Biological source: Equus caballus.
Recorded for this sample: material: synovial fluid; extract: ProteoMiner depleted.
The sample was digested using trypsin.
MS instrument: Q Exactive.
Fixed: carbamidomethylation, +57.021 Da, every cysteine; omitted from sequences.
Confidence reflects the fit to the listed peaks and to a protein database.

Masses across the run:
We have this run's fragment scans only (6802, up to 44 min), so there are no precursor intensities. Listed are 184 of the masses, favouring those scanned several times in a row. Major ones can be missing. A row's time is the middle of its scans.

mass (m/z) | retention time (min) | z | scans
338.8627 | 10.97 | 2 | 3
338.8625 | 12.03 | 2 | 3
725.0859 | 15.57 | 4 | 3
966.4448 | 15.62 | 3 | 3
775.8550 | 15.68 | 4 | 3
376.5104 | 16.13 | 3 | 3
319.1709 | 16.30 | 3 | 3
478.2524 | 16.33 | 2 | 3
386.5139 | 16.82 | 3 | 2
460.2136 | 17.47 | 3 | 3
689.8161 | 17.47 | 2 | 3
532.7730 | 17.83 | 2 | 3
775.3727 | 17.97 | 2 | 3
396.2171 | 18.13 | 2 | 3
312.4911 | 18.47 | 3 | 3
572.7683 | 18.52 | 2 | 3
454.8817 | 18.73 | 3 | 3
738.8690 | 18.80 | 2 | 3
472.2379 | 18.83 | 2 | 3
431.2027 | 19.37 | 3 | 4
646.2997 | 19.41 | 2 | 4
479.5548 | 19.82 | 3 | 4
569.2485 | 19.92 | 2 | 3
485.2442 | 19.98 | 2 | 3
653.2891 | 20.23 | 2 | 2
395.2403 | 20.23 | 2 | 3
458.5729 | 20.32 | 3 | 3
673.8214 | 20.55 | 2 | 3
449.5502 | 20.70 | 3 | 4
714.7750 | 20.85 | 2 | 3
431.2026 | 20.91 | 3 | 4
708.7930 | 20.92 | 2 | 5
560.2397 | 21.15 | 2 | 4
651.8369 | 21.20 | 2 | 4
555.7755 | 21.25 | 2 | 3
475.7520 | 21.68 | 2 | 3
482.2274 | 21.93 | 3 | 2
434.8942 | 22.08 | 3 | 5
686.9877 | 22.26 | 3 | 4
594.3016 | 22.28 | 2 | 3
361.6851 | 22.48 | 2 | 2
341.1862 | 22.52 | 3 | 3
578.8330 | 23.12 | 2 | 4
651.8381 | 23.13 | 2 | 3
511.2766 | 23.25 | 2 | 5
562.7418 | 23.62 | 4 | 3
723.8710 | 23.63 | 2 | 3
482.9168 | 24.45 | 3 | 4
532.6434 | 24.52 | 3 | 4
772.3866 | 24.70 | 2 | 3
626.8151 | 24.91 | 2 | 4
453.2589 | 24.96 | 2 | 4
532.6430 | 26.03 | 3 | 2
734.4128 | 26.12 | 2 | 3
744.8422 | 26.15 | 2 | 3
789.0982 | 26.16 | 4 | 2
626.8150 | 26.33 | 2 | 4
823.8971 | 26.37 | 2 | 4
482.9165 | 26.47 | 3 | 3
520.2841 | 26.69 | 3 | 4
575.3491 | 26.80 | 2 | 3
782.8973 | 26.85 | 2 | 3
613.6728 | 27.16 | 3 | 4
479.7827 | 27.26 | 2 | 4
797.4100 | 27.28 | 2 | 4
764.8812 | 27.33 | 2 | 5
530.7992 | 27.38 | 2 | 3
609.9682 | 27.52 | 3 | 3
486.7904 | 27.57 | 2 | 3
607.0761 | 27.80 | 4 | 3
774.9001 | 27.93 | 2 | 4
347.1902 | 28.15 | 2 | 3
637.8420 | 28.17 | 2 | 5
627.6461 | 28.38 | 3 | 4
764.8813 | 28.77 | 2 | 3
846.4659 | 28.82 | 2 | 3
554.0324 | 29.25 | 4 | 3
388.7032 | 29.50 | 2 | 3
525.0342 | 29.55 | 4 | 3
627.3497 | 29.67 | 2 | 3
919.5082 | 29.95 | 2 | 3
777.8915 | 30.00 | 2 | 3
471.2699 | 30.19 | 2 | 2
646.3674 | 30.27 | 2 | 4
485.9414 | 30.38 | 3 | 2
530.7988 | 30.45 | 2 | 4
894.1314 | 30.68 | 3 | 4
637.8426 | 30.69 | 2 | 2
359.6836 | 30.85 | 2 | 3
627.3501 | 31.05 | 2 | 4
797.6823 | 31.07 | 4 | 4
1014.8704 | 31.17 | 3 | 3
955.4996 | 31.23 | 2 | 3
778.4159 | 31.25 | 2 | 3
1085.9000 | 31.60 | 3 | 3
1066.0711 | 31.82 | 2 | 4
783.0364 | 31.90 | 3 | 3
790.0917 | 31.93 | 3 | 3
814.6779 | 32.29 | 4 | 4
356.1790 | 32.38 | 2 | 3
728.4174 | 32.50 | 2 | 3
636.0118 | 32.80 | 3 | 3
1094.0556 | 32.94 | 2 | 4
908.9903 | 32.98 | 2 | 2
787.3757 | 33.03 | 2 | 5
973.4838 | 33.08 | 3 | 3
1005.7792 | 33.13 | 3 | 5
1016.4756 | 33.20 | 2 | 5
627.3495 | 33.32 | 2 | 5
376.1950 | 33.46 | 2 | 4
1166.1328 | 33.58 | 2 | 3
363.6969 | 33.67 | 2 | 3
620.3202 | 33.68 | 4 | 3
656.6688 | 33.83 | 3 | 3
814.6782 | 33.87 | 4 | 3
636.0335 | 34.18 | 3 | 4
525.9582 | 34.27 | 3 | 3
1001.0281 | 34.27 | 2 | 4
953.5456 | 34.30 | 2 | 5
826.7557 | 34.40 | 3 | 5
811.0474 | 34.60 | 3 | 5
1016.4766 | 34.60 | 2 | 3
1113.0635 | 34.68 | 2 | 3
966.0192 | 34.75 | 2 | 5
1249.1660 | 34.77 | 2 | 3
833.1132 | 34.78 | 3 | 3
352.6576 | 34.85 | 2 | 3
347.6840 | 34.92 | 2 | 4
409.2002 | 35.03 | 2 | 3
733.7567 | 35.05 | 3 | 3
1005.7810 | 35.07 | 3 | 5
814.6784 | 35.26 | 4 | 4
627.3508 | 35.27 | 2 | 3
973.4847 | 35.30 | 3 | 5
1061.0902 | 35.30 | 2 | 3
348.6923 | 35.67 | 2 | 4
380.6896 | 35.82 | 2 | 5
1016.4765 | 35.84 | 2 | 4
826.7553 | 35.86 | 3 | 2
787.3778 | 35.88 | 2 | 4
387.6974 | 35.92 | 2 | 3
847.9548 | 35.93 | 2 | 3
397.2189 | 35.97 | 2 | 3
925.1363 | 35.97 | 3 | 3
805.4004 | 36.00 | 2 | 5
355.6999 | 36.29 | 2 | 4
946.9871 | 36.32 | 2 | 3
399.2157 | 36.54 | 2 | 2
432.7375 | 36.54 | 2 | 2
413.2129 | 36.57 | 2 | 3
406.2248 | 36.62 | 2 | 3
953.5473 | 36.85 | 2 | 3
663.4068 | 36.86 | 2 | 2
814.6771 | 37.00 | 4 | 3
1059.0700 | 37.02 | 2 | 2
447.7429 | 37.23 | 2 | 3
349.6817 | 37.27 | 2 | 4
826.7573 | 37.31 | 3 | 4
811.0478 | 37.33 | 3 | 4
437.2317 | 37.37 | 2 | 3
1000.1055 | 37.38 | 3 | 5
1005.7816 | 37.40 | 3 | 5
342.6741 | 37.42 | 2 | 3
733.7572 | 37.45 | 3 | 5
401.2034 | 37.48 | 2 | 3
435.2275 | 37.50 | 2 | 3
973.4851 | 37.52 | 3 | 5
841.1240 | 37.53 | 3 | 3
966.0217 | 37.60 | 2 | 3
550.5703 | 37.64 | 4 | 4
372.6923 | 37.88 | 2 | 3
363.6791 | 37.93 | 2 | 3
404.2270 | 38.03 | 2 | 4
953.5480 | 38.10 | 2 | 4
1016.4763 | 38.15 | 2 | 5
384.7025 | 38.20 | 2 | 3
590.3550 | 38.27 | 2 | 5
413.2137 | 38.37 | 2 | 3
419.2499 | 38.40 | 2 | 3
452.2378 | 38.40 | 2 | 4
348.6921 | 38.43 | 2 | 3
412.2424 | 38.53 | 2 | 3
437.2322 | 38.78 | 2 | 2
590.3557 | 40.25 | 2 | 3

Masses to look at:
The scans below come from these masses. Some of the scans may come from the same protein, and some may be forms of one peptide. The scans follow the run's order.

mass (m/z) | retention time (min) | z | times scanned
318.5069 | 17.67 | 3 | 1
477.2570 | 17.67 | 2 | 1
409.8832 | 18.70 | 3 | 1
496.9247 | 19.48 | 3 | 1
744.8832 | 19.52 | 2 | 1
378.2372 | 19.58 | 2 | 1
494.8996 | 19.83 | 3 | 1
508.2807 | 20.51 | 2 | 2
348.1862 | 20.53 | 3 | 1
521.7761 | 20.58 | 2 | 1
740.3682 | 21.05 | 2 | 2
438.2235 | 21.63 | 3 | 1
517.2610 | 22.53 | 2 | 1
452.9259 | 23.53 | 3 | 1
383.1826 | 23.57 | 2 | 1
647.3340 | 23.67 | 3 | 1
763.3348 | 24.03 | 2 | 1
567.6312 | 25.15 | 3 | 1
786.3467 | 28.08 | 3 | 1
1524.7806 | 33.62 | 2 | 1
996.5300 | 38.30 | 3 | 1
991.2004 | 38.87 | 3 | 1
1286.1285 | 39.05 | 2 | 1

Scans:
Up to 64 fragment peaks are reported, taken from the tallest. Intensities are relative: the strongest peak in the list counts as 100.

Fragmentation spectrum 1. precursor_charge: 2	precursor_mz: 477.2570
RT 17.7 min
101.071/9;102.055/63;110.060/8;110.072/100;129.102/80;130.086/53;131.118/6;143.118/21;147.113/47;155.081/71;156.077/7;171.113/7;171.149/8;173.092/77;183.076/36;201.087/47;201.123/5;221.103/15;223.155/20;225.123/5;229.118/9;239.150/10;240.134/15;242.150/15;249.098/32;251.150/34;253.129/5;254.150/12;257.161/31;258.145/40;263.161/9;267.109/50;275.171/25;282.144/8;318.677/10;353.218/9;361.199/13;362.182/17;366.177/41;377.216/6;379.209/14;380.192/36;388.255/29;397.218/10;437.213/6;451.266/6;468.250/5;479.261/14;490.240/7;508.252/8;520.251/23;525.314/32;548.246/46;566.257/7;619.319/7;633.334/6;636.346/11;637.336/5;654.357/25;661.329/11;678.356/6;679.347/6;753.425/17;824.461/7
Assignments: 147.11: y(1) +K; 275.17: y(2) +Q; 388.26: y(3) +L; 525.31: y(4) +H; 263.16: y(4)++; 654.36: y(5) +E; 753.43: y(6) +V; 377.22: y(6)++; 824.46: y(7) +A; 201.09: b(2) +EA; 566.26: b(5) +VEH; 679.35: b(6) +L; 129.10: y(1)-H2O; 130.09: y(1)-NH3; 257.16: y(2)-H2O; 258.15: y(2)-NH3; 636.35: y(5)-H2O; 637.34: y(5)-NH3; 318.68: y(5)-H2O++; 183.08: b(2)-H2O; 282.14: b(3)-H2O; 548.25: b(5)-H2O; 661.33: b(6)-H2O; 102.06: a(1); 173.09: a(2); 468.25: parent-H2O++; 143.12: int(AV-CO); 171.11: int(AV); 201.12: int(VE-CO); 223.16: int(HL-CO); 229.12: int(VE); 242.15: int(LQ); 249.10: int(EH-H2O); 251.15: int(HL); 267.11: int(EH); 362.18: int(EHL-H2O); 366.18: int(VEH); 379.21: int(HLQ); 380.19: int(EHL); 437.21: int(AVEH); 479.26: int(VEHL); 508.25: int(EHLQ); 101.07: Imm-Q; 110.07: Imm-H
Plausible peptides: {"EAVEHLQK": "very high"}
Protein: Apolipoprotein A-IV (APOA4, A0A5F5PEE6)

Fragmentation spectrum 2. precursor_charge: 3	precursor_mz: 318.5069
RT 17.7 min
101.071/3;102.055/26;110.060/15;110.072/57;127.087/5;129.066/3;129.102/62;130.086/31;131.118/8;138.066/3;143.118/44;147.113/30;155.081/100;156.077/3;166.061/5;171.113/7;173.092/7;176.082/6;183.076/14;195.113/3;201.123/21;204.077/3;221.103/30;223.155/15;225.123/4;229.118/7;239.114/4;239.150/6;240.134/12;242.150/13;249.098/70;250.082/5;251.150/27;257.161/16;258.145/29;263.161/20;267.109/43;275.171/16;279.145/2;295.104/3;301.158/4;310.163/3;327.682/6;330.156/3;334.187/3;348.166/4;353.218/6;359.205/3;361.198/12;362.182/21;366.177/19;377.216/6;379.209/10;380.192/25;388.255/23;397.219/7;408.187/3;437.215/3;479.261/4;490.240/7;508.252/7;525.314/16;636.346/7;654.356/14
The same neutral mass as scan 1, in a different charge state and at about the same time. Shared peaks include that scan's y(1), y(2), y(3), y(4), y(4)++, y(5) and y(6)++.
Assignments: 147.11: y(1) +K; 275.17: y(2) +Q; 388.26: y(3) +L; 525.31: y(4) +H; 263.16: y(4)++; 654.36: y(5) +E; 327.68: y(5)++; 377.22: y(6)++ +V; 129.10: y(1)-H2O; 130.09: y(1)-NH3; 257.16: y(2)-H2O; 258.15: y(2)-NH3; 636.35: y(5)-H2O; 183.08: b(2)-H2O; 102.06: a(1); 173.09: a(2); 348.17: int(VEH-H2O); 362.18: int(EHL-H2O); 366.18: int(VEH); 379.21: int(HLQ); 380.19: int(EHL); 437.22: int(AVEH); 479.26: int(VEHL); 508.25: int(EHLQ); 101.07: Imm-Q; 110.07: Imm-H
Plausible peptides: {"EAVEHLQK": "very high"}
Protein: Apolipoprotein A-IV (APOA4, A0A5F5PEE6)

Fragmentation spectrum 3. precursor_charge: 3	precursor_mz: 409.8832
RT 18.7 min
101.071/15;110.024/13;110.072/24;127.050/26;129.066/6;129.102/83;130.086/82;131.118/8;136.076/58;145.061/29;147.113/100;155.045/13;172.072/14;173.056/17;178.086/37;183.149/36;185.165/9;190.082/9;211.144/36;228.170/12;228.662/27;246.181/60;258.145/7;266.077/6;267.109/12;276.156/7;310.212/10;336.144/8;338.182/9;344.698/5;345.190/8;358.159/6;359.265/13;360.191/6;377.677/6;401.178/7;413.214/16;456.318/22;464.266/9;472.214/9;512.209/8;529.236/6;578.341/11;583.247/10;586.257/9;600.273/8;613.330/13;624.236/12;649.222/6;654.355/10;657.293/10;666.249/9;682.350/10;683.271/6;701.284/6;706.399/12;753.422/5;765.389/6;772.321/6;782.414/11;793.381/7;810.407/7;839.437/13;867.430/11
Assignments: 147.11: y(1) +K; 246.18: y(2) +V; 359.27: y(3) +I; 456.32: y(4) +P; 228.66: y(4)++; 464.27: y(8)++; 173.06: b(2) +DG; 586.26: b(5) +QER; 701.28: b(6) +D; 772.32: b(7) +A; 129.10: y(1)-H2O; 130.09: y(1)-NH3; 228.17: y(2)-H2O; 155.05: b(2)-H2O; 683.27: b(6)-H2O; 145.06: a(2); 310.21: int(PIV); 401.18: int(ERD); 472.21: int(ERDA); 529.24: int(QERD); 101.07: Imm-Q
Plausible peptides: {"DGQERDAPIVK": "very high"}
Protein: Fibronectin (FN1, Q28377)

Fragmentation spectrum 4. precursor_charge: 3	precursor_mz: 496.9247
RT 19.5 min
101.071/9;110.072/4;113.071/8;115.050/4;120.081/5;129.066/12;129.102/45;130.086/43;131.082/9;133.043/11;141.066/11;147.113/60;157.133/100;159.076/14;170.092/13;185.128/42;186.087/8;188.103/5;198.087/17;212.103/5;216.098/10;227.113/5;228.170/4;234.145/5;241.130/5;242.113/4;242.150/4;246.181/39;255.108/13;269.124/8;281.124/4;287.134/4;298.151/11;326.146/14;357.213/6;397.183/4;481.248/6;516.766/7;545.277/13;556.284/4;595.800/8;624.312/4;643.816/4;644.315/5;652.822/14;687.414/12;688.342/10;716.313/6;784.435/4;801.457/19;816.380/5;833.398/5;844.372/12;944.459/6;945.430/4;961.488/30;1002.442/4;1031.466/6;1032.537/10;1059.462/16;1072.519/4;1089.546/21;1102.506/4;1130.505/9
Assignments: 147.11: y(1) +K; 246.18: y(2) +V; 687.41: y(6); 801.46: y(7) +N; 961.49: y(8) +C; 481.25: y(8)++; 516.77: y(9)++ +A; 1089.55: y(10) +G; 545.28: y(10)++; 595.80: y(11)++ +T; 624.31: y(12)++ +G; 652.82: y(13)++ +G; 688.34: y(14)++ +A; 185.13: b(2) +LA; 242.15: b(3) +G; 129.10: y(1)-H2O; 130.09: y(1)-NH3; 228.17: y(2)-H2O; 357.21: y(3)-H2O; 784.44: y(7)-NH3; 944.46: y(8)-NH3; 1072.52: y(10)-NH3; 643.82: y(13)-H2O++; 644.32: y(13)-NH3++; 157.13: a(2); 101.07: int(AG-CO); 115.05: int(GG); 129.07: int(AG); 131.08: int(GT-CO); 141.07: int(GT-H2O); 159.08: int(GT); 186.09: int(AGG); 198.09: int(GGT-H2O); 216.10: int(GGT); 287.13: int(AGGT); 133.04: Imm-C(cam)
Plausible peptides: {"LAGGTGACNGRVEVK": "very high"}
Protein: CD5 molecule like (CD5L, A0A9L0TP99)

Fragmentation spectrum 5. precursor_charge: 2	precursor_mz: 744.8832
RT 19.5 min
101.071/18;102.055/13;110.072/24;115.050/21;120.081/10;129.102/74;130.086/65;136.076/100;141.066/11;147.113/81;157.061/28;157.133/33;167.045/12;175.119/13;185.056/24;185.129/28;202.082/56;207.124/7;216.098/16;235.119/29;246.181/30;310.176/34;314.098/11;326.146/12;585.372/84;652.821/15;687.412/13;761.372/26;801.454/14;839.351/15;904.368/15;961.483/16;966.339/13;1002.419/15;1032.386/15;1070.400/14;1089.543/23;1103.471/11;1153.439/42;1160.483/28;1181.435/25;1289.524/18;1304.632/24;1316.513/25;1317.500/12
Same neutral mass as scan 4, at another charge and at about the same time. The peaks in common include that scan's b(2), y(1), y(2), y(6), y(7), y(8), y(10) and y(13)++.
Assignments: 147.11: y(1) +K; 246.18: y(2) +V; 687.41: y(6); 801.45: y(7) +N; 961.48: y(8) +C; 1089.54: y(10) +GA; 1304.63: y(13) +GGT; 652.82: y(13)++; 185.13: b(2) +LA; 129.10: y(1)-H2O; 130.09: y(1)-NH3; 157.13: a(2); 216.10: int(GGT); 102.06: Imm-E
Plausible peptides: {"LAGGTGACNGRVEVK": "very high"}
Protein: CD5 molecule like (CD5L, A0A9L0TP99)

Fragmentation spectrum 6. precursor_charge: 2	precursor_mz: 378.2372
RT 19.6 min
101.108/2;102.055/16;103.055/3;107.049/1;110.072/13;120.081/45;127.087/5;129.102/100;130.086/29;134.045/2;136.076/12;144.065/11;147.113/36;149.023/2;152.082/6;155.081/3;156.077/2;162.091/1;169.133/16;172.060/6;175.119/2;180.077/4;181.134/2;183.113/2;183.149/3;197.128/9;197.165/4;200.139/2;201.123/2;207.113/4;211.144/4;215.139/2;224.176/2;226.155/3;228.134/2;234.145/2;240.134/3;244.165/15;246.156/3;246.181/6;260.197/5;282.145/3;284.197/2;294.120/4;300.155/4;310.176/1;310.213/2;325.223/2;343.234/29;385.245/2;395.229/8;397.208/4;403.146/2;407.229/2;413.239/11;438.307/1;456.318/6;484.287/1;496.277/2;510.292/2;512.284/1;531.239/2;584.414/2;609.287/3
Assignments: 147.11: y(1) +K; 244.17: y(2) +P; 343.23: y(3) +V; 456.32: y(4) +L; 300.16: b(3) +EVA; 413.24: b(4) +L; 129.10: y(1)-H2O; 130.09: y(1)-NH3; 226.16: y(2)-H2O; 325.22: y(3)-H2O; 438.31: y(4)-H2O; 282.15: b(3)-H2O; 395.23: b(4)-H2O; 102.06: a(1); 201.12: a(2); 385.25: a(4); 284.20: int(VAL); 310.21: int(LVP); 101.11: Imm-K
Plausible peptides: {"EVALVPK": "low"}

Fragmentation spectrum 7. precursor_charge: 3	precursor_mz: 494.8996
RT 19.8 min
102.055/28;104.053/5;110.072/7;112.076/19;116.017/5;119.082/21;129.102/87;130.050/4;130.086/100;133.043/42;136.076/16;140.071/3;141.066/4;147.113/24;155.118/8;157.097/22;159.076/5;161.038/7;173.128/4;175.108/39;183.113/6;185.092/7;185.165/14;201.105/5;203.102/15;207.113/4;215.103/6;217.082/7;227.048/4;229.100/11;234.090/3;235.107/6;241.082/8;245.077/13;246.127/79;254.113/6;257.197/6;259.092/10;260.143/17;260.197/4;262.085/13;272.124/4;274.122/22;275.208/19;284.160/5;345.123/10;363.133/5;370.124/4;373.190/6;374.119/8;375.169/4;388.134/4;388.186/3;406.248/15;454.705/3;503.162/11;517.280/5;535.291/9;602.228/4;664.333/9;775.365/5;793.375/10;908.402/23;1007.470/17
Assignments: 147.11: y(1) +K; 275.21: y(2) +K; 406.25: y(3) +M; 535.29: y(4) +E; 664.33: y(5) +E; 793.38: y(6) +E; 908.40: y(7) +D; 454.71: y(7)++; 1007.47: y(8) +V; 203.10: b(2) +TT; 363.13: b(3) +C; 129.10: y(1)-H2O; 130.09: y(1)-NH3; 257.20: y(2)-H2O; 517.28: y(4)-H2O; 775.37: y(6)-H2O; 388.19: y(6)-H2O++; 185.09: b(2)-H2O; 345.12: b(3)-H2O; 175.11: a(2); 370.12: int(EEE-H2O); 373.19: int(CLV); 374.12: int(DEE); 375.17: int(TCL); 388.13: int(EEE); 503.16: int(DEEE); 102.06: Imm-E; 104.05: Imm-M; 133.04: Imm-C(cam)
Plausible peptides: {"TTCLVDEEEMKK": "very high"}
Protein: Inter-alpha-trypsin inhibitor heavy chain H1 (ITIH1, A0A9L0S1S1)

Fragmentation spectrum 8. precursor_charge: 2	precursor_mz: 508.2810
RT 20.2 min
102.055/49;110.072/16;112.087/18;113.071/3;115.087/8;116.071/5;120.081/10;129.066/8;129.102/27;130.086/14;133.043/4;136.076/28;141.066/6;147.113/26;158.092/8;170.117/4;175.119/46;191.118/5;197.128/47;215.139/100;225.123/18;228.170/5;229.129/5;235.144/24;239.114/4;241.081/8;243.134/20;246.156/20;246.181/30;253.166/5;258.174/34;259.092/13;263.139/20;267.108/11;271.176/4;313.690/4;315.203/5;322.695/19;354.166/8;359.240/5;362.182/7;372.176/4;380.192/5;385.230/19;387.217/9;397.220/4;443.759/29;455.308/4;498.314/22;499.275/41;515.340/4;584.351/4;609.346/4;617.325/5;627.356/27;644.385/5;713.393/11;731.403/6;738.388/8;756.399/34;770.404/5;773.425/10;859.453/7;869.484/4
Assignments: 175.12: y(1) +R; 246.16: y(2) +A; 515.34: y(4) +LR; 258.17: y(4)++; 644.39: y(5) +E; 322.70: y(5)++; 773.43: y(6) +E; 387.22: y(6)++; 443.76: y(7)++ +L; 243.13: b(2) +EL; 372.18: b(3) +E; 770.40: b(6) +ELR; 158.09: y(1)-NH3; 229.13: y(2)-NH3; 385.23: y(3)-NH3; 498.31: y(4)-NH3; 627.36: y(5)-NH3; 313.69: y(5)-H2O++; 756.40: y(6)-NH3; 869.48: y(7)-NH3; 225.12: b(2)-H2O; 354.17: b(3)-H2O; 102.06: a(1); 215.14: a(2); 499.28: parent-H2O++; 241.08: int(EE-H2O); 259.09: int(EE); 112.09: Imm-R-NH3
Plausible peptides: {"ELEELRAR": "very high"}
Protein: Apolipoprotein A-IV (APOA4, A0A5F5PEE6)

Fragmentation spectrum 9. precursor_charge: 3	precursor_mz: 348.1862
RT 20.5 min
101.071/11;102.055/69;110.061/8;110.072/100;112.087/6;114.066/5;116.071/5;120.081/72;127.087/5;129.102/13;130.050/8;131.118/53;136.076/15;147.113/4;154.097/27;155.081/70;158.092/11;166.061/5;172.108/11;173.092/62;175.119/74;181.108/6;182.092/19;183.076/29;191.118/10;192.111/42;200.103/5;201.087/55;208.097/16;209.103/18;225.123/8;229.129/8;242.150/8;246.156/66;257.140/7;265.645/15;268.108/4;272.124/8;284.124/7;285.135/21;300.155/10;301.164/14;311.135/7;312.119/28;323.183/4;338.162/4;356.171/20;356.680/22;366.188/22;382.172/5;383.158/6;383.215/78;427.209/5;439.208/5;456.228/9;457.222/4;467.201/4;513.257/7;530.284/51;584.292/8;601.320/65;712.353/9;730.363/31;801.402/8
Assignments: 175.12: y(1) +R; 246.16: y(2) +A; 383.22: y(3) +H; 192.11: y(3)++; 530.28: y(4) +F; 265.65: y(4)++; 601.32: y(5) +A; 301.16: y(5)++; 730.36: y(6) +E; 801.40: y(7) +A; 242.15: b(2) +LQ; 158.09: y(1)-NH3; 229.13: y(2)-NH3; 366.19: y(3)-NH3; 584.29: y(5)-NH3; 712.35: y(6)-H2O; 356.68: y(6)-H2O++; 456.23: y(8)-H2O++; 225.12: b(2)-NH3; 172.11: int(QA-CO); 173.09: int(AE-CO); 181.11: int(HA-CO); 183.08: int(AE-H2O); 200.10: int(QA); 201.09: int(AE); 209.10: int(HA); 257.14: int(FH-CO); 272.12: int(AEA); 285.14: int(FH); 356.17: int(AFH); 427.21: int(AFHA); 101.07: Imm-Q; 102.06: Imm-E; 110.07: Imm-H; 112.09: Imm-R-NH3; 120.08: Imm-F
Plausible peptides: {"LQAEAFHAR": "very high"}
Protein: Apolipoprotein E (APOE, F6VBP9)

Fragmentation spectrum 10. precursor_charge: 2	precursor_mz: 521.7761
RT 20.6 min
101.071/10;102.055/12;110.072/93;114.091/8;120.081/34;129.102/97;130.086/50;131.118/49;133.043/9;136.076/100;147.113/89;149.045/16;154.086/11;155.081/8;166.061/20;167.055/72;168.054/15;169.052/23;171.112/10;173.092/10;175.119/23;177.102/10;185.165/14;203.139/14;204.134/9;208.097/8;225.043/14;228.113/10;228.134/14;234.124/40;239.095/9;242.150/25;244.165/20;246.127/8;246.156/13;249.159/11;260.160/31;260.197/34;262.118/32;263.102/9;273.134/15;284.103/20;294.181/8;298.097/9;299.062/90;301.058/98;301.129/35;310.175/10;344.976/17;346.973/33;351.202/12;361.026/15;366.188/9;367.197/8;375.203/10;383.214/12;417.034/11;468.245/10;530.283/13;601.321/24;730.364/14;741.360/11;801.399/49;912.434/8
Same neutral mass as scan 9, at another charge and at about the same time. Shared peaks include scan 9's b(2), y(1), y(2), y(3), y(4), y(5), y(6) and y(7).
Assignments: 175.12: y(1) +R; 246.16: y(2) +A; 383.21: y(3) +H; 530.28: y(4) +F; 601.32: y(5) +A; 730.36: y(6) +E; 801.40: y(7) +A; 242.15: b(2) +LQ; 366.19: y(3)-NH3; 912.43: y(8)-NH3; 101.07: Imm-Q; 102.06: Imm-E; 110.07: Imm-H; 120.08: Imm-F
Plausible peptides: {"LQAEAFHAR": "very high"}
Protein: Apolipoprotein E (APOE, F6VBP9)

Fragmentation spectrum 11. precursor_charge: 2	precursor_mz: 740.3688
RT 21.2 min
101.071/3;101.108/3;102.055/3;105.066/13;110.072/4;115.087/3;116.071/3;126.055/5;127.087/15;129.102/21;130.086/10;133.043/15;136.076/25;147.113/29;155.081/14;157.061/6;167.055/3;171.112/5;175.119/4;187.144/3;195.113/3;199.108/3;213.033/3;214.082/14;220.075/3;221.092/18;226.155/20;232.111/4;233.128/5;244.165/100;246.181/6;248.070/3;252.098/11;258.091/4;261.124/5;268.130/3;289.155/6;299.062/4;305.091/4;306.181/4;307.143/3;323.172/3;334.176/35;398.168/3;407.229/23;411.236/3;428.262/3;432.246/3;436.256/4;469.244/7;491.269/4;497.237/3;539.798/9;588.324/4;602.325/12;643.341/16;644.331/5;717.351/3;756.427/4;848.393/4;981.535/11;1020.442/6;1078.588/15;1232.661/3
Assignments: 147.11: y(1) +K; 246.18: y(2) +V; 432.25: y(4) +GE; 643.34: y(6) +PN; 756.43: y(7) +L; 981.54: y(9) +PQ; 491.27: y(9)++; 1078.59: y(10) +P; 539.80: y(10)++; 588.32: y(11)++ +P; 1232.66: y(12) +G; 248.07: b(2) +SC; 305.09: b(3) +G; 129.10: y(1)-H2O; 130.09: y(1)-NH3; 220.08: a(2); 323.17: int(PPQ); 398.17: int(PNGE); 436.26: int(PPQL); 497.24: int(PNGEV); 101.07: Imm-Q; 101.11: Imm-K; 102.06: Imm-E; 133.04: Imm-C(cam)
Plausible peptides: {"SCGPPPQLPNGEVK": "very high"}
Protein: Complement factor H (CFH, F7E3H8)

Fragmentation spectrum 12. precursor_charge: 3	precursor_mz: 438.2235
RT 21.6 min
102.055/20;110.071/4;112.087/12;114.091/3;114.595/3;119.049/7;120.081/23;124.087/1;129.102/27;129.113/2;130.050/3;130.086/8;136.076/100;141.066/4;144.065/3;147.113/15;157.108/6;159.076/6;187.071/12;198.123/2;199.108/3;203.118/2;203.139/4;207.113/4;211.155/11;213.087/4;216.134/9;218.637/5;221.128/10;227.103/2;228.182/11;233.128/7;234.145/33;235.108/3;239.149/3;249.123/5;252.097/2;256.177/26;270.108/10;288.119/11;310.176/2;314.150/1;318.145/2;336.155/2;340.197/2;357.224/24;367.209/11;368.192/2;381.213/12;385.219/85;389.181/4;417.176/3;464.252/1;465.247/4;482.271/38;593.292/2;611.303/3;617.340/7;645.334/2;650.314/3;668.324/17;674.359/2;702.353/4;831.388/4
Assignments: 147.11: y(1) +K; 234.15: y(2) +S; 381.21: y(3) +F; 611.30: y(5) +ET; 668.32: y(6) +G; 256.18: b(2) +RV; 385.22: b(3) +E; 482.27: b(4) +P; 645.33: b(5) +Y; 702.35: b(6) +G; 129.10: y(1)-H2O; 130.09: y(1)-NH3; 216.13: y(2)-H2O; 464.25: y(4)-H2O; 593.29: y(5)-H2O; 650.31: y(6)-H2O; 239.15: b(2)-NH3; 120.08: b(2)-NH3++; 367.21: b(3)-H2O; 368.19: b(3)-NH3; 465.25: b(4)-NH3; 233.13: b(4)-NH3++; 129.11: a(1); 228.18: a(2); 357.22: a(3); 617.34: a(5); 674.36: a(6); 159.08: int(GE-CO); 187.07: int(GE); 199.11: int(EP-CO); 207.11: int(FS-CO); 221.13: int(TF-CO); 227.10: int(EP); 235.11: int(FS); 249.12: int(TF); 270.11: int(GET-H2O); 288.12: int(GET); 318.15: int(PYG); 336.16: int(TFS); 102.06: Imm-E; 112.09: Imm-R-NH3; 136.08: Imm-Y
Plausible peptides: {"RVEPYGETFSK": "very high"}
Protein: Apolipoprotein A-IV (APOA4, A0A5F5PEE6)

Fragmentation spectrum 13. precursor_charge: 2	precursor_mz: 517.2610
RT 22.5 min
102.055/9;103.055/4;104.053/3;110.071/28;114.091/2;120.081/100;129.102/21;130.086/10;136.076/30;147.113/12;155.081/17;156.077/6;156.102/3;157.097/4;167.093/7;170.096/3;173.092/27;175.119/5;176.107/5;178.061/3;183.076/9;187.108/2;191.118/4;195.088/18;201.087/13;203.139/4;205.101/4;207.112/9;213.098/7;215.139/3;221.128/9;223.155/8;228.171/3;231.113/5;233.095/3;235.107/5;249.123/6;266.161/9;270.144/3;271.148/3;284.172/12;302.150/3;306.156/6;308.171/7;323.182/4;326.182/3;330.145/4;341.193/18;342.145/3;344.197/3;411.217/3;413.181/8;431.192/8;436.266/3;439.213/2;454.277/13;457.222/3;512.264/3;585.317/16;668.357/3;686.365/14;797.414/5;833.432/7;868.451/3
Assignments: 147.11: y(1) +K; 284.17: y(2) +H; 341.19: y(3) +G; 454.28: y(4) +I; 585.32: y(5) +M; 686.37: y(6) +T; 833.43: y(7) +F; 201.09: b(2) +EA; 129.10: y(1)-H2O; 130.09: y(1)-NH3; 266.16: y(2)-H2O; 323.18: y(3)-H2O; 436.27: y(4)-H2O; 668.36: y(6)-H2O; 183.08: b(2)-H2O; 330.15: b(3)-H2O; 431.19: b(4)-H2O; 102.06: a(1); 173.09: a(2); 167.09: int(GH-CO); 195.09: int(GH); 205.10: int(TM-CO); 221.13: int(FT-CO); 231.11: int(FT-H2O); 233.10: int(TM); 249.12: int(FT); 308.17: int(IGH); 439.21: int(MIGH); 104.05: Imm-M; 110.07: Imm-H; 120.08: Imm-F
Plausible peptides: {"EAFTMIGHK": "very high"}
Protein: Complement factor H (CFH, F7E3H8)

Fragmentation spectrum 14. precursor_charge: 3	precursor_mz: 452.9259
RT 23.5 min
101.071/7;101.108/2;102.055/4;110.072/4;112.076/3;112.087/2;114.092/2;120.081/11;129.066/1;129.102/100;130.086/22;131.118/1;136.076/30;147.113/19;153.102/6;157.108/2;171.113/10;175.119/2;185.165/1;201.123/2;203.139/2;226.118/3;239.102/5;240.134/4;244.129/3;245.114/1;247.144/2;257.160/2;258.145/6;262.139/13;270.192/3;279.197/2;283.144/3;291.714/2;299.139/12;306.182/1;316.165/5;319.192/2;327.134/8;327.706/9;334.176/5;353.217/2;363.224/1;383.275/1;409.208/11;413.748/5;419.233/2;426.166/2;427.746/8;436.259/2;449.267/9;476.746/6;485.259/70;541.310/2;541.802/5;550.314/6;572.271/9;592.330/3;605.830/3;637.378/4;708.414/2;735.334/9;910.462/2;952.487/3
Assignments: 147.11: y(1) +K; 270.19: b(2) +RL; 383.28: b(3) +L; 327.71: b(5)++ +RD; 363.22: b(6)++ +A; 427.75: b(7)++ +E; 485.26: b(8)++ +D; 541.80: b(9)++ +L; 605.83: b(10)++ +Q; 129.10: y(1)-H2O; 130.09: y(1)-NH3; 257.16: y(2)-H2O; 258.15: y(2)-NH3; 637.38: b(5)-NH3; 319.19: b(5)-NH3++; 708.41: b(6)-NH3; 419.23: b(7)-NH3++; 952.49: b(8)-NH3; 476.75: b(8)-NH3++; 101.07: Imm-Q; 101.11: Imm-K; 102.06: Imm-E; 112.09: Imm-R-NH3
Plausible peptides: {"RLLRDAEDLQK": "very high"}
Protein: Apolipoprotein E (APOE, F6VBP9)

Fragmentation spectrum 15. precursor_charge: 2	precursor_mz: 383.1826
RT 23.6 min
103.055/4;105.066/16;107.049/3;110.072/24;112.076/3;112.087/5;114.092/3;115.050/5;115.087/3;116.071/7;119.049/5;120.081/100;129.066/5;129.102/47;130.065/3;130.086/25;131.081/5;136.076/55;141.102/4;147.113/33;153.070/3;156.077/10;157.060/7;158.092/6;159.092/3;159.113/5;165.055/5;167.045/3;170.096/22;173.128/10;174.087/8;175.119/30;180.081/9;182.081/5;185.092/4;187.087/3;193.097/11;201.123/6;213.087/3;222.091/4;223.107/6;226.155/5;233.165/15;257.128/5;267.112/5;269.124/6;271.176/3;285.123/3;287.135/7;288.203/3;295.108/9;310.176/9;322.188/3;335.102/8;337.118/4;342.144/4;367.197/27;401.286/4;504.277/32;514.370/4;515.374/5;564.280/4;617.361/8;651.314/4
Assignments: 175.12: y(1) +R; 504.28: y(4) +SLE; 651.31: y(5) +M[Oxidation]; 115.05: b(2) +GG; 158.09: y(1)-NH3; 287.14: y(2)-NH3; 112.09: Imm-R-NH3
Plausible peptides: {"GGM[Oxidation]SLER": "high"}
Protein: Pituitary homeobox 1 (PITX1, F7CYN3)

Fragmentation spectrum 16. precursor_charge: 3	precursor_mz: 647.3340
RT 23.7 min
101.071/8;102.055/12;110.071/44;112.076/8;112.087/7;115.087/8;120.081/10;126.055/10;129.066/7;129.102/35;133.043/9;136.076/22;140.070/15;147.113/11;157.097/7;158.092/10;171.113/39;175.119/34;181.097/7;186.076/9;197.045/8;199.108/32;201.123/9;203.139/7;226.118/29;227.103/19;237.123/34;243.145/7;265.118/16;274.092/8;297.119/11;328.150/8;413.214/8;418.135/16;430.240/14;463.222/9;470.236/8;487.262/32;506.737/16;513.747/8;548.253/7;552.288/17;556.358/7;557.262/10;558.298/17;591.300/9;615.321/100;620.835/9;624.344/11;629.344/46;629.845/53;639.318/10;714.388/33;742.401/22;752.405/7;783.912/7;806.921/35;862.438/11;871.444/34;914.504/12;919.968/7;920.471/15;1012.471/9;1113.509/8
Assignments: 175.12: y(1) +R; 430.24: y(4) +PAS; 487.26: y(5) +G; 558.30: y(6) +A; 615.32: y(7) +G; 714.39: y(8) +V; 914.50: y(10) +SL; 742.40: y(15)++; 806.92: y(16)++ +E; 871.44: y(17)++ +E; 919.97: y(18)++ +P; 199.11: b(2) +TP; 328.15: b(3) +E; 513.75: b(9)++; 1113.51: b(10) +S; 557.26: b(10)++; 158.09: y(1)-NH3; 413.21: y(4)-NH3; 470.24: y(5)-NH3; 862.44: y(17)-H2O++; 181.10: b(2)-H2O; 548.25: b(10)-H2O++; 171.11: a(2); 129.07: int(GA); 129.10: int(VG-CO); 157.10: int(VG); 201.12: int(SL); 226.12: int(AGP); 227.10: int(PE); 101.07: Imm-Q; 102.06: Imm-E; 112.09: Imm-R-NH3; 920.47: y(18)++ isotope
Plausible peptides: {"TPEEAQRVDSLVGAGPASR": "very high"}
Protein: Endosialin (CD248, A0A3Q2HA78)

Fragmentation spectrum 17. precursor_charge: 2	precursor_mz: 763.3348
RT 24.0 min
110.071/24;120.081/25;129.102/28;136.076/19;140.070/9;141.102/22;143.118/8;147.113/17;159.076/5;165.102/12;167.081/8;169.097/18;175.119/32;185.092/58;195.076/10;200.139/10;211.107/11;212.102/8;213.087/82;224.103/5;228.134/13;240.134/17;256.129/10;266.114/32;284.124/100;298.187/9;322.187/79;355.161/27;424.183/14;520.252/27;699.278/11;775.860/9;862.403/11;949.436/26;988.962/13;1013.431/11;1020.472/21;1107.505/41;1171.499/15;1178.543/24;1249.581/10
Assignments: 175.12: y(1) +R; 322.19: y(2) +F; 699.28: y(5) +DM[Oxidation]D; 1013.43: y(8) +SNL; 1171.50: y(10) +SA; 213.09: b(2) +DP; 284.12: b(3) +A; 355.16: b(4) +A; 520.25: y(4)-CH4SO; 862.40: y(7)-CH4SO; 949.44: y(8)-CH4SO; 1020.47: y(9)-CH4SO; 1107.51: y(10)-CH4SO; 1178.54: y(11)-CH4SO; 1249.58: y(12)-CH4SO; 195.08: b(2)-H2O; 266.11: b(3)-H2O; 424.18: b(5)-H2O; 185.09: a(2); 256.13: a(3); 141.10: int(PA-CO); 159.08: int(AS); 169.10: int(PA); 200.14: int(NL-CO); 228.13: int(NL); 240.13: int(PAA); 120.08: Imm-F
Plausible peptides: {"DPAASASNLDM[Oxidation]DFR": "very high"}
Protein: Phospholipid transfer protein (PLTP, F7CR03)

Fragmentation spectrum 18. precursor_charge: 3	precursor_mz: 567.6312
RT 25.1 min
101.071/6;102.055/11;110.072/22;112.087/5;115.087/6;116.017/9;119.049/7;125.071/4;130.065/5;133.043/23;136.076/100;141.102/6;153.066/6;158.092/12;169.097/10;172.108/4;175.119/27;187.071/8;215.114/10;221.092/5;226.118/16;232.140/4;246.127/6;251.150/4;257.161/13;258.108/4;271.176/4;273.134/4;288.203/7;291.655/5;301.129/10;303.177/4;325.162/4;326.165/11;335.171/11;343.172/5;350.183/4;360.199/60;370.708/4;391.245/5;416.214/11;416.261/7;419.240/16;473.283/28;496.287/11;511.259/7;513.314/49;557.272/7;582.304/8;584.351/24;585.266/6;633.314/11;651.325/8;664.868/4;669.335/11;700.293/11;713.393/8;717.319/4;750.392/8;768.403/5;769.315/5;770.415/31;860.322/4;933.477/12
Assignments: 175.12: y(1) +R; 288.20: y(2) +I; 416.26: y(3) +Q; 513.31: y(4) +P; 257.16: y(4)++; 584.35: y(5) +A; 713.39: y(6) +E; 770.42: y(7) +G; 933.48: y(8) +Y; 169.10: b(2) +PA; 419.24: b(4) +IH; 582.30: b(5) +Y; 291.66: b(5)++; 669.34: b(6) +S; 335.17: b(6)++; 768.40: b(7) +V; 158.09: y(1)-NH3; 271.18: y(2)-NH3; 496.29: y(4)-NH3; 633.31: y(11)-NH3++; 651.33: b(6)-H2O; 326.17: b(6)-H2O++; 750.39: b(7)-H2O; 141.10: a(2); 391.25: a(4); 187.07: int(GE); 221.09: int(YG); 226.12: int(PQ); 251.15: int(IH); 258.11: int(GEA); 273.13: int(HY-CO); 301.13: int(HY); 101.07: Imm-Q; 102.06: Imm-E; 110.07: Imm-H; 112.09: Imm-R-NH3; 136.08: Imm-Y
Plausible peptides: {"PAIHYSVYGEAPQIR": "high"}

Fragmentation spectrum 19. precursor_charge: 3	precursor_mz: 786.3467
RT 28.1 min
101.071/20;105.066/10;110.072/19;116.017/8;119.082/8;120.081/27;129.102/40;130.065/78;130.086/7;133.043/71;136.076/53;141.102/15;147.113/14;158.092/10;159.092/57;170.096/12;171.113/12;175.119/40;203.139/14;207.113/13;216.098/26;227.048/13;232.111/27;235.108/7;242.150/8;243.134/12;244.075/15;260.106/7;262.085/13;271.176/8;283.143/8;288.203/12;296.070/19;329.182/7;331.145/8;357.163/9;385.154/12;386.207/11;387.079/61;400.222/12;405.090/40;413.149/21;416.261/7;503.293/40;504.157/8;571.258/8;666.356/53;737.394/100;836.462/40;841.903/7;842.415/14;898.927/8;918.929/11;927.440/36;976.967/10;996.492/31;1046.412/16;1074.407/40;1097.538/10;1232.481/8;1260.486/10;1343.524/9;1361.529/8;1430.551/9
Assignments: none made
Plausible peptides: none found

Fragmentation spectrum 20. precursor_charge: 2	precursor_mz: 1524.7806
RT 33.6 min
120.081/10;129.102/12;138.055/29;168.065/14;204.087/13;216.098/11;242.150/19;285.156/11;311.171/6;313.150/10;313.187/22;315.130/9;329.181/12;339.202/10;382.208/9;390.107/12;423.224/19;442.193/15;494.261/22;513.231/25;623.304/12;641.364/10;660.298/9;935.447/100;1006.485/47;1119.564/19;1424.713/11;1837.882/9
Assignments: 423.22: y(3) +FEK; 494.26: y(4) +A; 623.30: y(5) +E; 935.45: y(8) +PTN; 1006.49: y(9) +A; 1119.56: y(10) +L; 1837.88: y(17); 242.15: b(3) +AAV; 313.19: b(4) +A; 641.36: b(8); 129.10: y(1)-H2O; 216.10: int(NT); 285.16: int(GLN); 311.17: int(LNT-H2O); 313.15: int(PTN); 315.13: int(NEA); 329.18: int(LNT); 442.19: int(PTNE); 513.23: int(PTNEA); 660.30: int(PTNEAF); 120.08: Imm-F
Plausible peptides: {"AAVAASGLNTLLEGDGQFTLLAPTNEAFEK": "high"}
Protein: Transforming growth factor-beta-induced protein ig-h3 (TGFBI, F6VB94)

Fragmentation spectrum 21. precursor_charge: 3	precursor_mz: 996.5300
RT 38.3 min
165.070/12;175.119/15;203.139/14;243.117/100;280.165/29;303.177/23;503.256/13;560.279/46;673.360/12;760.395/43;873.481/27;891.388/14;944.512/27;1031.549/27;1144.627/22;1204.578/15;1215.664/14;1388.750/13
Assignments: 175.12: y(1) +R; 303.18: y(2) +Q; 503.26: y(4) +AE; 560.28: y(5) +G; 673.36: y(6) +L; 760.40: y(7) +S; 873.48: y(8) +L; 944.51: y(9) +A; 1031.55: y(10) +S; 1144.63: y(11) +L; 1215.66: y(12) +A; 891.39: b(9); 1204.58: b(12) +LLS
Plausible peptides: {"SSM[Oxidation]SPTANVLLSPLSVATALSALSLGAEQR": "high"}
Protein: Serpin family F member 1 (SERPINF1, A0A9L0TIY3)

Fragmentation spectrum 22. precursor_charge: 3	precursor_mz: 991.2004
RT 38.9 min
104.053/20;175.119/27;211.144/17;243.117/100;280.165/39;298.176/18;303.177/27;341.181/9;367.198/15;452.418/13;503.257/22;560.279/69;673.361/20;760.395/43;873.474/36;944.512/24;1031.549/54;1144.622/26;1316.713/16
Relative to scan 21, this peptide measures about 15.99 Da lighter. Recurring here: that scan's y(4), y(5), y(6), y(7), y(8), y(9), y(10) and y(11).
Assignments: 175.12: y(1) +R; 303.18: y(2) +Q; 503.26: y(4) +AE; 560.28: y(5) +G; 673.36: y(6) +L; 760.40: y(7) +S; 873.47: y(8) +L; 944.51: y(9) +A; 1031.55: y(10) +S; 1144.62: y(11) +L; 1316.71: y(13) +TA; 211.14: int(PL); 280.17: int(LSP-H2O); 298.18: int(LSP); 104.05: Imm-M
Plausible peptides: {"SSMSPTANVLLSPLSVATALSALSLGAEQR": "high"}
Protein: Serpin family F member 1 (SERPINF1, A0A9L0TIY3)

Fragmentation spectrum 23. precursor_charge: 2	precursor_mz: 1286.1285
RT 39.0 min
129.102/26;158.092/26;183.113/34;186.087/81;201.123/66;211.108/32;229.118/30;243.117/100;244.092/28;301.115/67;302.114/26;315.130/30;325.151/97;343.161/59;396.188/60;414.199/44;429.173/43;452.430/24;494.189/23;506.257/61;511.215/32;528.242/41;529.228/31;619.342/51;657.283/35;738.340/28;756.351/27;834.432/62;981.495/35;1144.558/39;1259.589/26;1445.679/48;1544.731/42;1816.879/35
Assignments: 506.26: y(5); 619.34: y(6) +L; 834.43: y(8) +SQ; 981.50: y(9) +F; 1144.56: y(10) +Y; 1259.59: y(11) +D; 1445.68: y(12) +W; 1544.73: y(13) +V; 229.12: b(2) +EV; 343.16: b(3) +N; 414.20: b(4) +A; 529.23: b(5) +D; 657.28: b(6) +Q; 756.35: b(7) +V; 129.10: y(1)-H2O; 211.11: b(2)-H2O; 325.15: b(3)-H2O; 396.19: b(4)-H2O; 511.22: b(5)-H2O; 738.34: b(7)-H2O; 201.12: a(2); 158.09: int(NA-CO); 186.09: int(NA); 244.09: int(DQ); 301.12: int(NAD); 302.11: int(WD); 315.13: int(ADQ); 429.17: int(NADQ)
Plausible peptides: {"EVNADQVATVVWDYFSQLSNSAK": "very high"}
Protein: Apolipoprotein A-IV (APOA4, A0A5F5PEE6)

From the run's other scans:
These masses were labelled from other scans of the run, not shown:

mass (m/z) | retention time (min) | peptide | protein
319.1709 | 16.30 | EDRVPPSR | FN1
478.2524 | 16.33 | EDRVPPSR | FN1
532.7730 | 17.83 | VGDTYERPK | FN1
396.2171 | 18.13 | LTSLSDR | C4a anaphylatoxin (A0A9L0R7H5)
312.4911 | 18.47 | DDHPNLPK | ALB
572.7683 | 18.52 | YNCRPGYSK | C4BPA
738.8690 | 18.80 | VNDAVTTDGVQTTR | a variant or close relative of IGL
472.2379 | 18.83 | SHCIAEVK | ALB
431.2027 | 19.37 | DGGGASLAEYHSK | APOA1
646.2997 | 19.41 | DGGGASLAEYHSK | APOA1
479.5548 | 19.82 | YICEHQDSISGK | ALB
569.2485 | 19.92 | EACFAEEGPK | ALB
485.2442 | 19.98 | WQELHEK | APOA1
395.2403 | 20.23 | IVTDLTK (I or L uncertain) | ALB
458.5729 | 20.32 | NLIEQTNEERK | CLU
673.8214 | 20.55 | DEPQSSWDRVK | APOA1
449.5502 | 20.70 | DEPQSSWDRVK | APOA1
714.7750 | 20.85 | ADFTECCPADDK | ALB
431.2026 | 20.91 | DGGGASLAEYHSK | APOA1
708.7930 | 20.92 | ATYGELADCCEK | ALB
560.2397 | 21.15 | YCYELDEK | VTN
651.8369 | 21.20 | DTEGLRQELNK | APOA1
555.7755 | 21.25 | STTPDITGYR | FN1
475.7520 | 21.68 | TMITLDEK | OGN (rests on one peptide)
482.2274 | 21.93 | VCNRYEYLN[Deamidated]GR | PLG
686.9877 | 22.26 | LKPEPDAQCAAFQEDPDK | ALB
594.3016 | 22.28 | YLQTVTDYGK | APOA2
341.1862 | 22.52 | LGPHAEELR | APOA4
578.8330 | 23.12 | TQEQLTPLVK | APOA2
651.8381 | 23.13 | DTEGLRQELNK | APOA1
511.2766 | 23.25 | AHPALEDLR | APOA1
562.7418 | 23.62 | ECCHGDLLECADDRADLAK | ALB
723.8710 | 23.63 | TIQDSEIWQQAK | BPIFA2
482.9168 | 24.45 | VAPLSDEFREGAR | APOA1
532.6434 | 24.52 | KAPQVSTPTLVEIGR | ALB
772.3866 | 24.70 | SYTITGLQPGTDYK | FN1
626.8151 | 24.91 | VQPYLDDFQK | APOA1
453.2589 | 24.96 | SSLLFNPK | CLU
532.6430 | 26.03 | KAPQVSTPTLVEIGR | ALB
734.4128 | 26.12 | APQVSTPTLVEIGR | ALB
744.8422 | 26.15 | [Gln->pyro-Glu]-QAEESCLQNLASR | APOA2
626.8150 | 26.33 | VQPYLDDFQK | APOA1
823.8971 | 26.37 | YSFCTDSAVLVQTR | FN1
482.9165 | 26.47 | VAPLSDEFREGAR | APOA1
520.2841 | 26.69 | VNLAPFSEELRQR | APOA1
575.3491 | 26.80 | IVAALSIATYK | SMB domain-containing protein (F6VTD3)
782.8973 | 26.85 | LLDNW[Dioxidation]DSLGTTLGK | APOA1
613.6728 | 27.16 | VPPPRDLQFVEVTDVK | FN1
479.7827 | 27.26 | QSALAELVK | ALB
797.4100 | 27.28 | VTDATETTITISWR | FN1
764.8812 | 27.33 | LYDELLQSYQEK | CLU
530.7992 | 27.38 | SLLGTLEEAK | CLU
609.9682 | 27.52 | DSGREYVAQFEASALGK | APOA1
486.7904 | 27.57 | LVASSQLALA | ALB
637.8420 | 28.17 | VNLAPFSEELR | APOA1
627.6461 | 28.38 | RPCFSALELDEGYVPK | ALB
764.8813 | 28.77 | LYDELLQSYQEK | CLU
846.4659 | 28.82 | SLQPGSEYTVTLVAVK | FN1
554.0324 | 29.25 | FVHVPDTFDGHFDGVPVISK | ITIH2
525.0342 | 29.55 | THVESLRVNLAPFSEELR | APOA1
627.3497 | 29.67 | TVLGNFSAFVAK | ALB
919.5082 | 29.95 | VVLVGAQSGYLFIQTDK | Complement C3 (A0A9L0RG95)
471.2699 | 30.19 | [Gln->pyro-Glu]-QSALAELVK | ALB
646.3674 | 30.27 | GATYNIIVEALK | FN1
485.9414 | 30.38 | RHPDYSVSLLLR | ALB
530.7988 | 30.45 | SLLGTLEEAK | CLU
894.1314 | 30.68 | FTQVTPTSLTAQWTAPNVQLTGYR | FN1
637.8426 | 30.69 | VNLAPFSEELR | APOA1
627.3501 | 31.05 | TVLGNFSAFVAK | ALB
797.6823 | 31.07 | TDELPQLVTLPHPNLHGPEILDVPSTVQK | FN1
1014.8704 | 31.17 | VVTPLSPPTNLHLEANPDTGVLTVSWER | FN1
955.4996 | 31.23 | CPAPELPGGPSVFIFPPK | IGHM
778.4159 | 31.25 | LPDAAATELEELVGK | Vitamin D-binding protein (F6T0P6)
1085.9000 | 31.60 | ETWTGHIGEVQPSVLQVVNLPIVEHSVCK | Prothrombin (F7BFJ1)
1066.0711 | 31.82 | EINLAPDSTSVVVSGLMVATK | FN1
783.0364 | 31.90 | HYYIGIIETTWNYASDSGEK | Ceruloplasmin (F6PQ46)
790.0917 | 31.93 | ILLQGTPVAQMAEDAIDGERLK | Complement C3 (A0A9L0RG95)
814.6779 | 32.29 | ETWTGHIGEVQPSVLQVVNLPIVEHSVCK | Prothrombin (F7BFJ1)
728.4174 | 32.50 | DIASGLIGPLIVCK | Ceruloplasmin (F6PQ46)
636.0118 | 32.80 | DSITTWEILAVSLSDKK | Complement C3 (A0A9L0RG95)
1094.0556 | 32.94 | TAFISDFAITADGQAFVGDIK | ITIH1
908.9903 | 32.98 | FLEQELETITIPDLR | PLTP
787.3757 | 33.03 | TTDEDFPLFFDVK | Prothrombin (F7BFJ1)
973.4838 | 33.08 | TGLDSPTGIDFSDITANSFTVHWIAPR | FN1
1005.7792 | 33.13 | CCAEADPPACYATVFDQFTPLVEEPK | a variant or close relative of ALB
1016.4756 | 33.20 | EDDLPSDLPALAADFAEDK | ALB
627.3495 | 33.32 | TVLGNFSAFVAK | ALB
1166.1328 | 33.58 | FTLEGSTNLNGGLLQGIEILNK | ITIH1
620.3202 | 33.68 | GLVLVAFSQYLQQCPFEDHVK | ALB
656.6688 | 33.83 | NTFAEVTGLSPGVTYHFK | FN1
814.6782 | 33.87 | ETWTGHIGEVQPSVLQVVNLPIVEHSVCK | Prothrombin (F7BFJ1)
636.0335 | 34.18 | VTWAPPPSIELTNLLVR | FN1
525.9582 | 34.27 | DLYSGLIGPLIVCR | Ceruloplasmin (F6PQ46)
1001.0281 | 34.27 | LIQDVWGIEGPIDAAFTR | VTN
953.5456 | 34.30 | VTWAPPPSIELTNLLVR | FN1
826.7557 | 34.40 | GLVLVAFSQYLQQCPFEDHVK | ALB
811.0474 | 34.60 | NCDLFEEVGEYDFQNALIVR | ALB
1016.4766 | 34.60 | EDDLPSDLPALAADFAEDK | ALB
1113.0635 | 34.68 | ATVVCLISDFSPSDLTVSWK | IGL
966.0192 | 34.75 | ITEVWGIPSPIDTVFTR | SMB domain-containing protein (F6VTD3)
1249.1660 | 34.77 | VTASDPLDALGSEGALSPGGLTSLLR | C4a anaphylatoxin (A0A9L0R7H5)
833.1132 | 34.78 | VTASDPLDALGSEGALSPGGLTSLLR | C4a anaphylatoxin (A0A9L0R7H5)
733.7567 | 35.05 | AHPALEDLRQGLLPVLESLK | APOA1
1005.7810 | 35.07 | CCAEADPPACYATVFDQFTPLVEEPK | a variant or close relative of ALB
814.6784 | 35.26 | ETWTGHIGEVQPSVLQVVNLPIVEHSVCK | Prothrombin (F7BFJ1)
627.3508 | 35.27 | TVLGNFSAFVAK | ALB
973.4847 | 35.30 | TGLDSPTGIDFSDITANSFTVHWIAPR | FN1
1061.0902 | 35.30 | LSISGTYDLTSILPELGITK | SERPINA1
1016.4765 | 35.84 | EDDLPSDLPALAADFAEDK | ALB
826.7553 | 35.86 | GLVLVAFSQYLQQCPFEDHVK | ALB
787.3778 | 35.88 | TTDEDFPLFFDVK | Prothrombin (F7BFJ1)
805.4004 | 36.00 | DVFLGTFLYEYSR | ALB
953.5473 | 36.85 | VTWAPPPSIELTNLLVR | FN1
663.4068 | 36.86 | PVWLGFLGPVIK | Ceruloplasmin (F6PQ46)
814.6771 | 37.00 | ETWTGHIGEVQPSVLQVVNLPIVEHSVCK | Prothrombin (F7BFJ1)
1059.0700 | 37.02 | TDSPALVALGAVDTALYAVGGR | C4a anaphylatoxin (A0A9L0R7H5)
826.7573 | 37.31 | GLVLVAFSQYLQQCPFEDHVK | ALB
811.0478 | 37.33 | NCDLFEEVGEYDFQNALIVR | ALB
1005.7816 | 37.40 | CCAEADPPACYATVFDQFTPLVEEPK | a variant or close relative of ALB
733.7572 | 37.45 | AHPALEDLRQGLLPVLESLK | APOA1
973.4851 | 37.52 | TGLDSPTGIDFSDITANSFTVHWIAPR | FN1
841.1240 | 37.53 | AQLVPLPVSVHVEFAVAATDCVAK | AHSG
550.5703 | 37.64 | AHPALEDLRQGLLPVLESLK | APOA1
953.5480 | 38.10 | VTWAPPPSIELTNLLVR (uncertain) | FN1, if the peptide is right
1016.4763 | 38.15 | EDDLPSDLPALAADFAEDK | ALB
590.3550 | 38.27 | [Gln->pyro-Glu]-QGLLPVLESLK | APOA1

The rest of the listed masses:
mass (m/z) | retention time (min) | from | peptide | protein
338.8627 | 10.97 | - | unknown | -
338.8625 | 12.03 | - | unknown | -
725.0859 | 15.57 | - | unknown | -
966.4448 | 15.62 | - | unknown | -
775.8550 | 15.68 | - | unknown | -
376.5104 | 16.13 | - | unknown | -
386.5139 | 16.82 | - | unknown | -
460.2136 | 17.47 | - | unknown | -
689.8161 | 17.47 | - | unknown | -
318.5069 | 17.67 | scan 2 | EAVEHLQK | APOA4
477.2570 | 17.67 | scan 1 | EAVEHLQK | APOA4
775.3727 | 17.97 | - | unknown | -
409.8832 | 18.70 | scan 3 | DGQERDAPIVK | FN1
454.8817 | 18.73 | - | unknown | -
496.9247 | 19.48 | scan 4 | LAGGTGACNGRVEVK | CD5L
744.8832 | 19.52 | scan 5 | LAGGTGACNGRVEVK | CD5L
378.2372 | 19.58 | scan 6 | EVALVPK (uncertain) | -
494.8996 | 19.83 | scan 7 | TTCLVDEEEMKK | ITIH1
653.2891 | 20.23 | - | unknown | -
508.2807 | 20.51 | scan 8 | ELEELRAR | APOA4
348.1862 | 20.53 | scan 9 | LQAEAFHAR | APOE
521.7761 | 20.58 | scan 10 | LQAEAFHAR | APOE
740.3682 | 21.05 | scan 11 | SCGPPPQLPNGEVK | CFH
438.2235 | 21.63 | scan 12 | RVEPYGETFSK | APOA4
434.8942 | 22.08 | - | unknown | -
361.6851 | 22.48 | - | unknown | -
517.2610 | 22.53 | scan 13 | EAFTMIGHK | CFH
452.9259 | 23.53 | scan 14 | RLLRDAEDLQK | APOE
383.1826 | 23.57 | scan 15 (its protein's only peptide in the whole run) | GGM[Oxidation]SLER | PITX1 (rests on one peptide)
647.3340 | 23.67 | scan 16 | TPEEAQRVDSLVGAGPASR | CD248
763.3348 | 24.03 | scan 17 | DPAASASNLDM[Oxidation]DFR | PLTP
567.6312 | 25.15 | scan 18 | PAIHYSVYGEAPQIR | -
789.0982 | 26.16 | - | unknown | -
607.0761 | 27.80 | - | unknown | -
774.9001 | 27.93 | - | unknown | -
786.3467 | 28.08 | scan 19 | unknown | -
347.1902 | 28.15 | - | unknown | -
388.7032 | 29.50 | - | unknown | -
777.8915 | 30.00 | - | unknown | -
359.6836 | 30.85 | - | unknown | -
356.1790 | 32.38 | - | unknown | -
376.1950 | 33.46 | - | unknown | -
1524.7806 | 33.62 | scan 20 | AAVAASGLNTLLEGDGQFTLLAPTNEAFEK | TGFBI
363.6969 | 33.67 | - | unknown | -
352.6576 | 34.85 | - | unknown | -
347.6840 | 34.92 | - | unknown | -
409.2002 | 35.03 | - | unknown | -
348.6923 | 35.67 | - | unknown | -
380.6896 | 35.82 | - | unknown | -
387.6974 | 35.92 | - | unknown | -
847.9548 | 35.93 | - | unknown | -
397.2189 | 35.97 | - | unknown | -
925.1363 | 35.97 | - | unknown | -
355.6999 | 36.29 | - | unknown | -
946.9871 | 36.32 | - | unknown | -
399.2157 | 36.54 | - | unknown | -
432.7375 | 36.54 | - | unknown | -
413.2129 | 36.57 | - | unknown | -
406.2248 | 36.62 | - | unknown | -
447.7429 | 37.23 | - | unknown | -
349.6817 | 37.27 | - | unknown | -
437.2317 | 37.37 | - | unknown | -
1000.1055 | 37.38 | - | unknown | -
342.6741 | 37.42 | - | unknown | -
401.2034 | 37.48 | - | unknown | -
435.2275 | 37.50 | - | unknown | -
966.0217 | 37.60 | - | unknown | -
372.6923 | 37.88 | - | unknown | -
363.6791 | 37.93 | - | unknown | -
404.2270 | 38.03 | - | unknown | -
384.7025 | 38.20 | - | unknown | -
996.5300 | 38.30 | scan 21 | SSM[Oxidation]SPTANVLLSPLSVATALSALSLGAEQR | SERPINF1
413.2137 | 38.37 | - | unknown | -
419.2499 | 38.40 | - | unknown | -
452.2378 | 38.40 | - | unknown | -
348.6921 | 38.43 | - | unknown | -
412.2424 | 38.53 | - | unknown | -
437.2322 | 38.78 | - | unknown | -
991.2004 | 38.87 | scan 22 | SSMSPTANVLLSPLSVATALSALSLGAEQR | SERPINF1
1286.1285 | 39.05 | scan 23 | EVNADQVATVVWDYFSQLSNSAK | APOA4
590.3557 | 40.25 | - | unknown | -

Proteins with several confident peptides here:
- Scans 1, 2, 8, 12 and 23: 4 peptides of Apolipoprotein A-IV (APOA4, A0A5F5PEE6). These scans cover residues 21-51, 105-112 and 306-316 of its 381 residues.
- Scans 9, 10 and 14: 2 peptides of Apolipoprotein E (APOE, F6VBP9). These scans cover residues 162-172 and 256-264 of its 303 residues.
- Scans 11 and 13: 2 peptides of Complement factor H (CFH, F7E3H8). These scans cover residues 637-650 and 729-737 of its 1192 residues.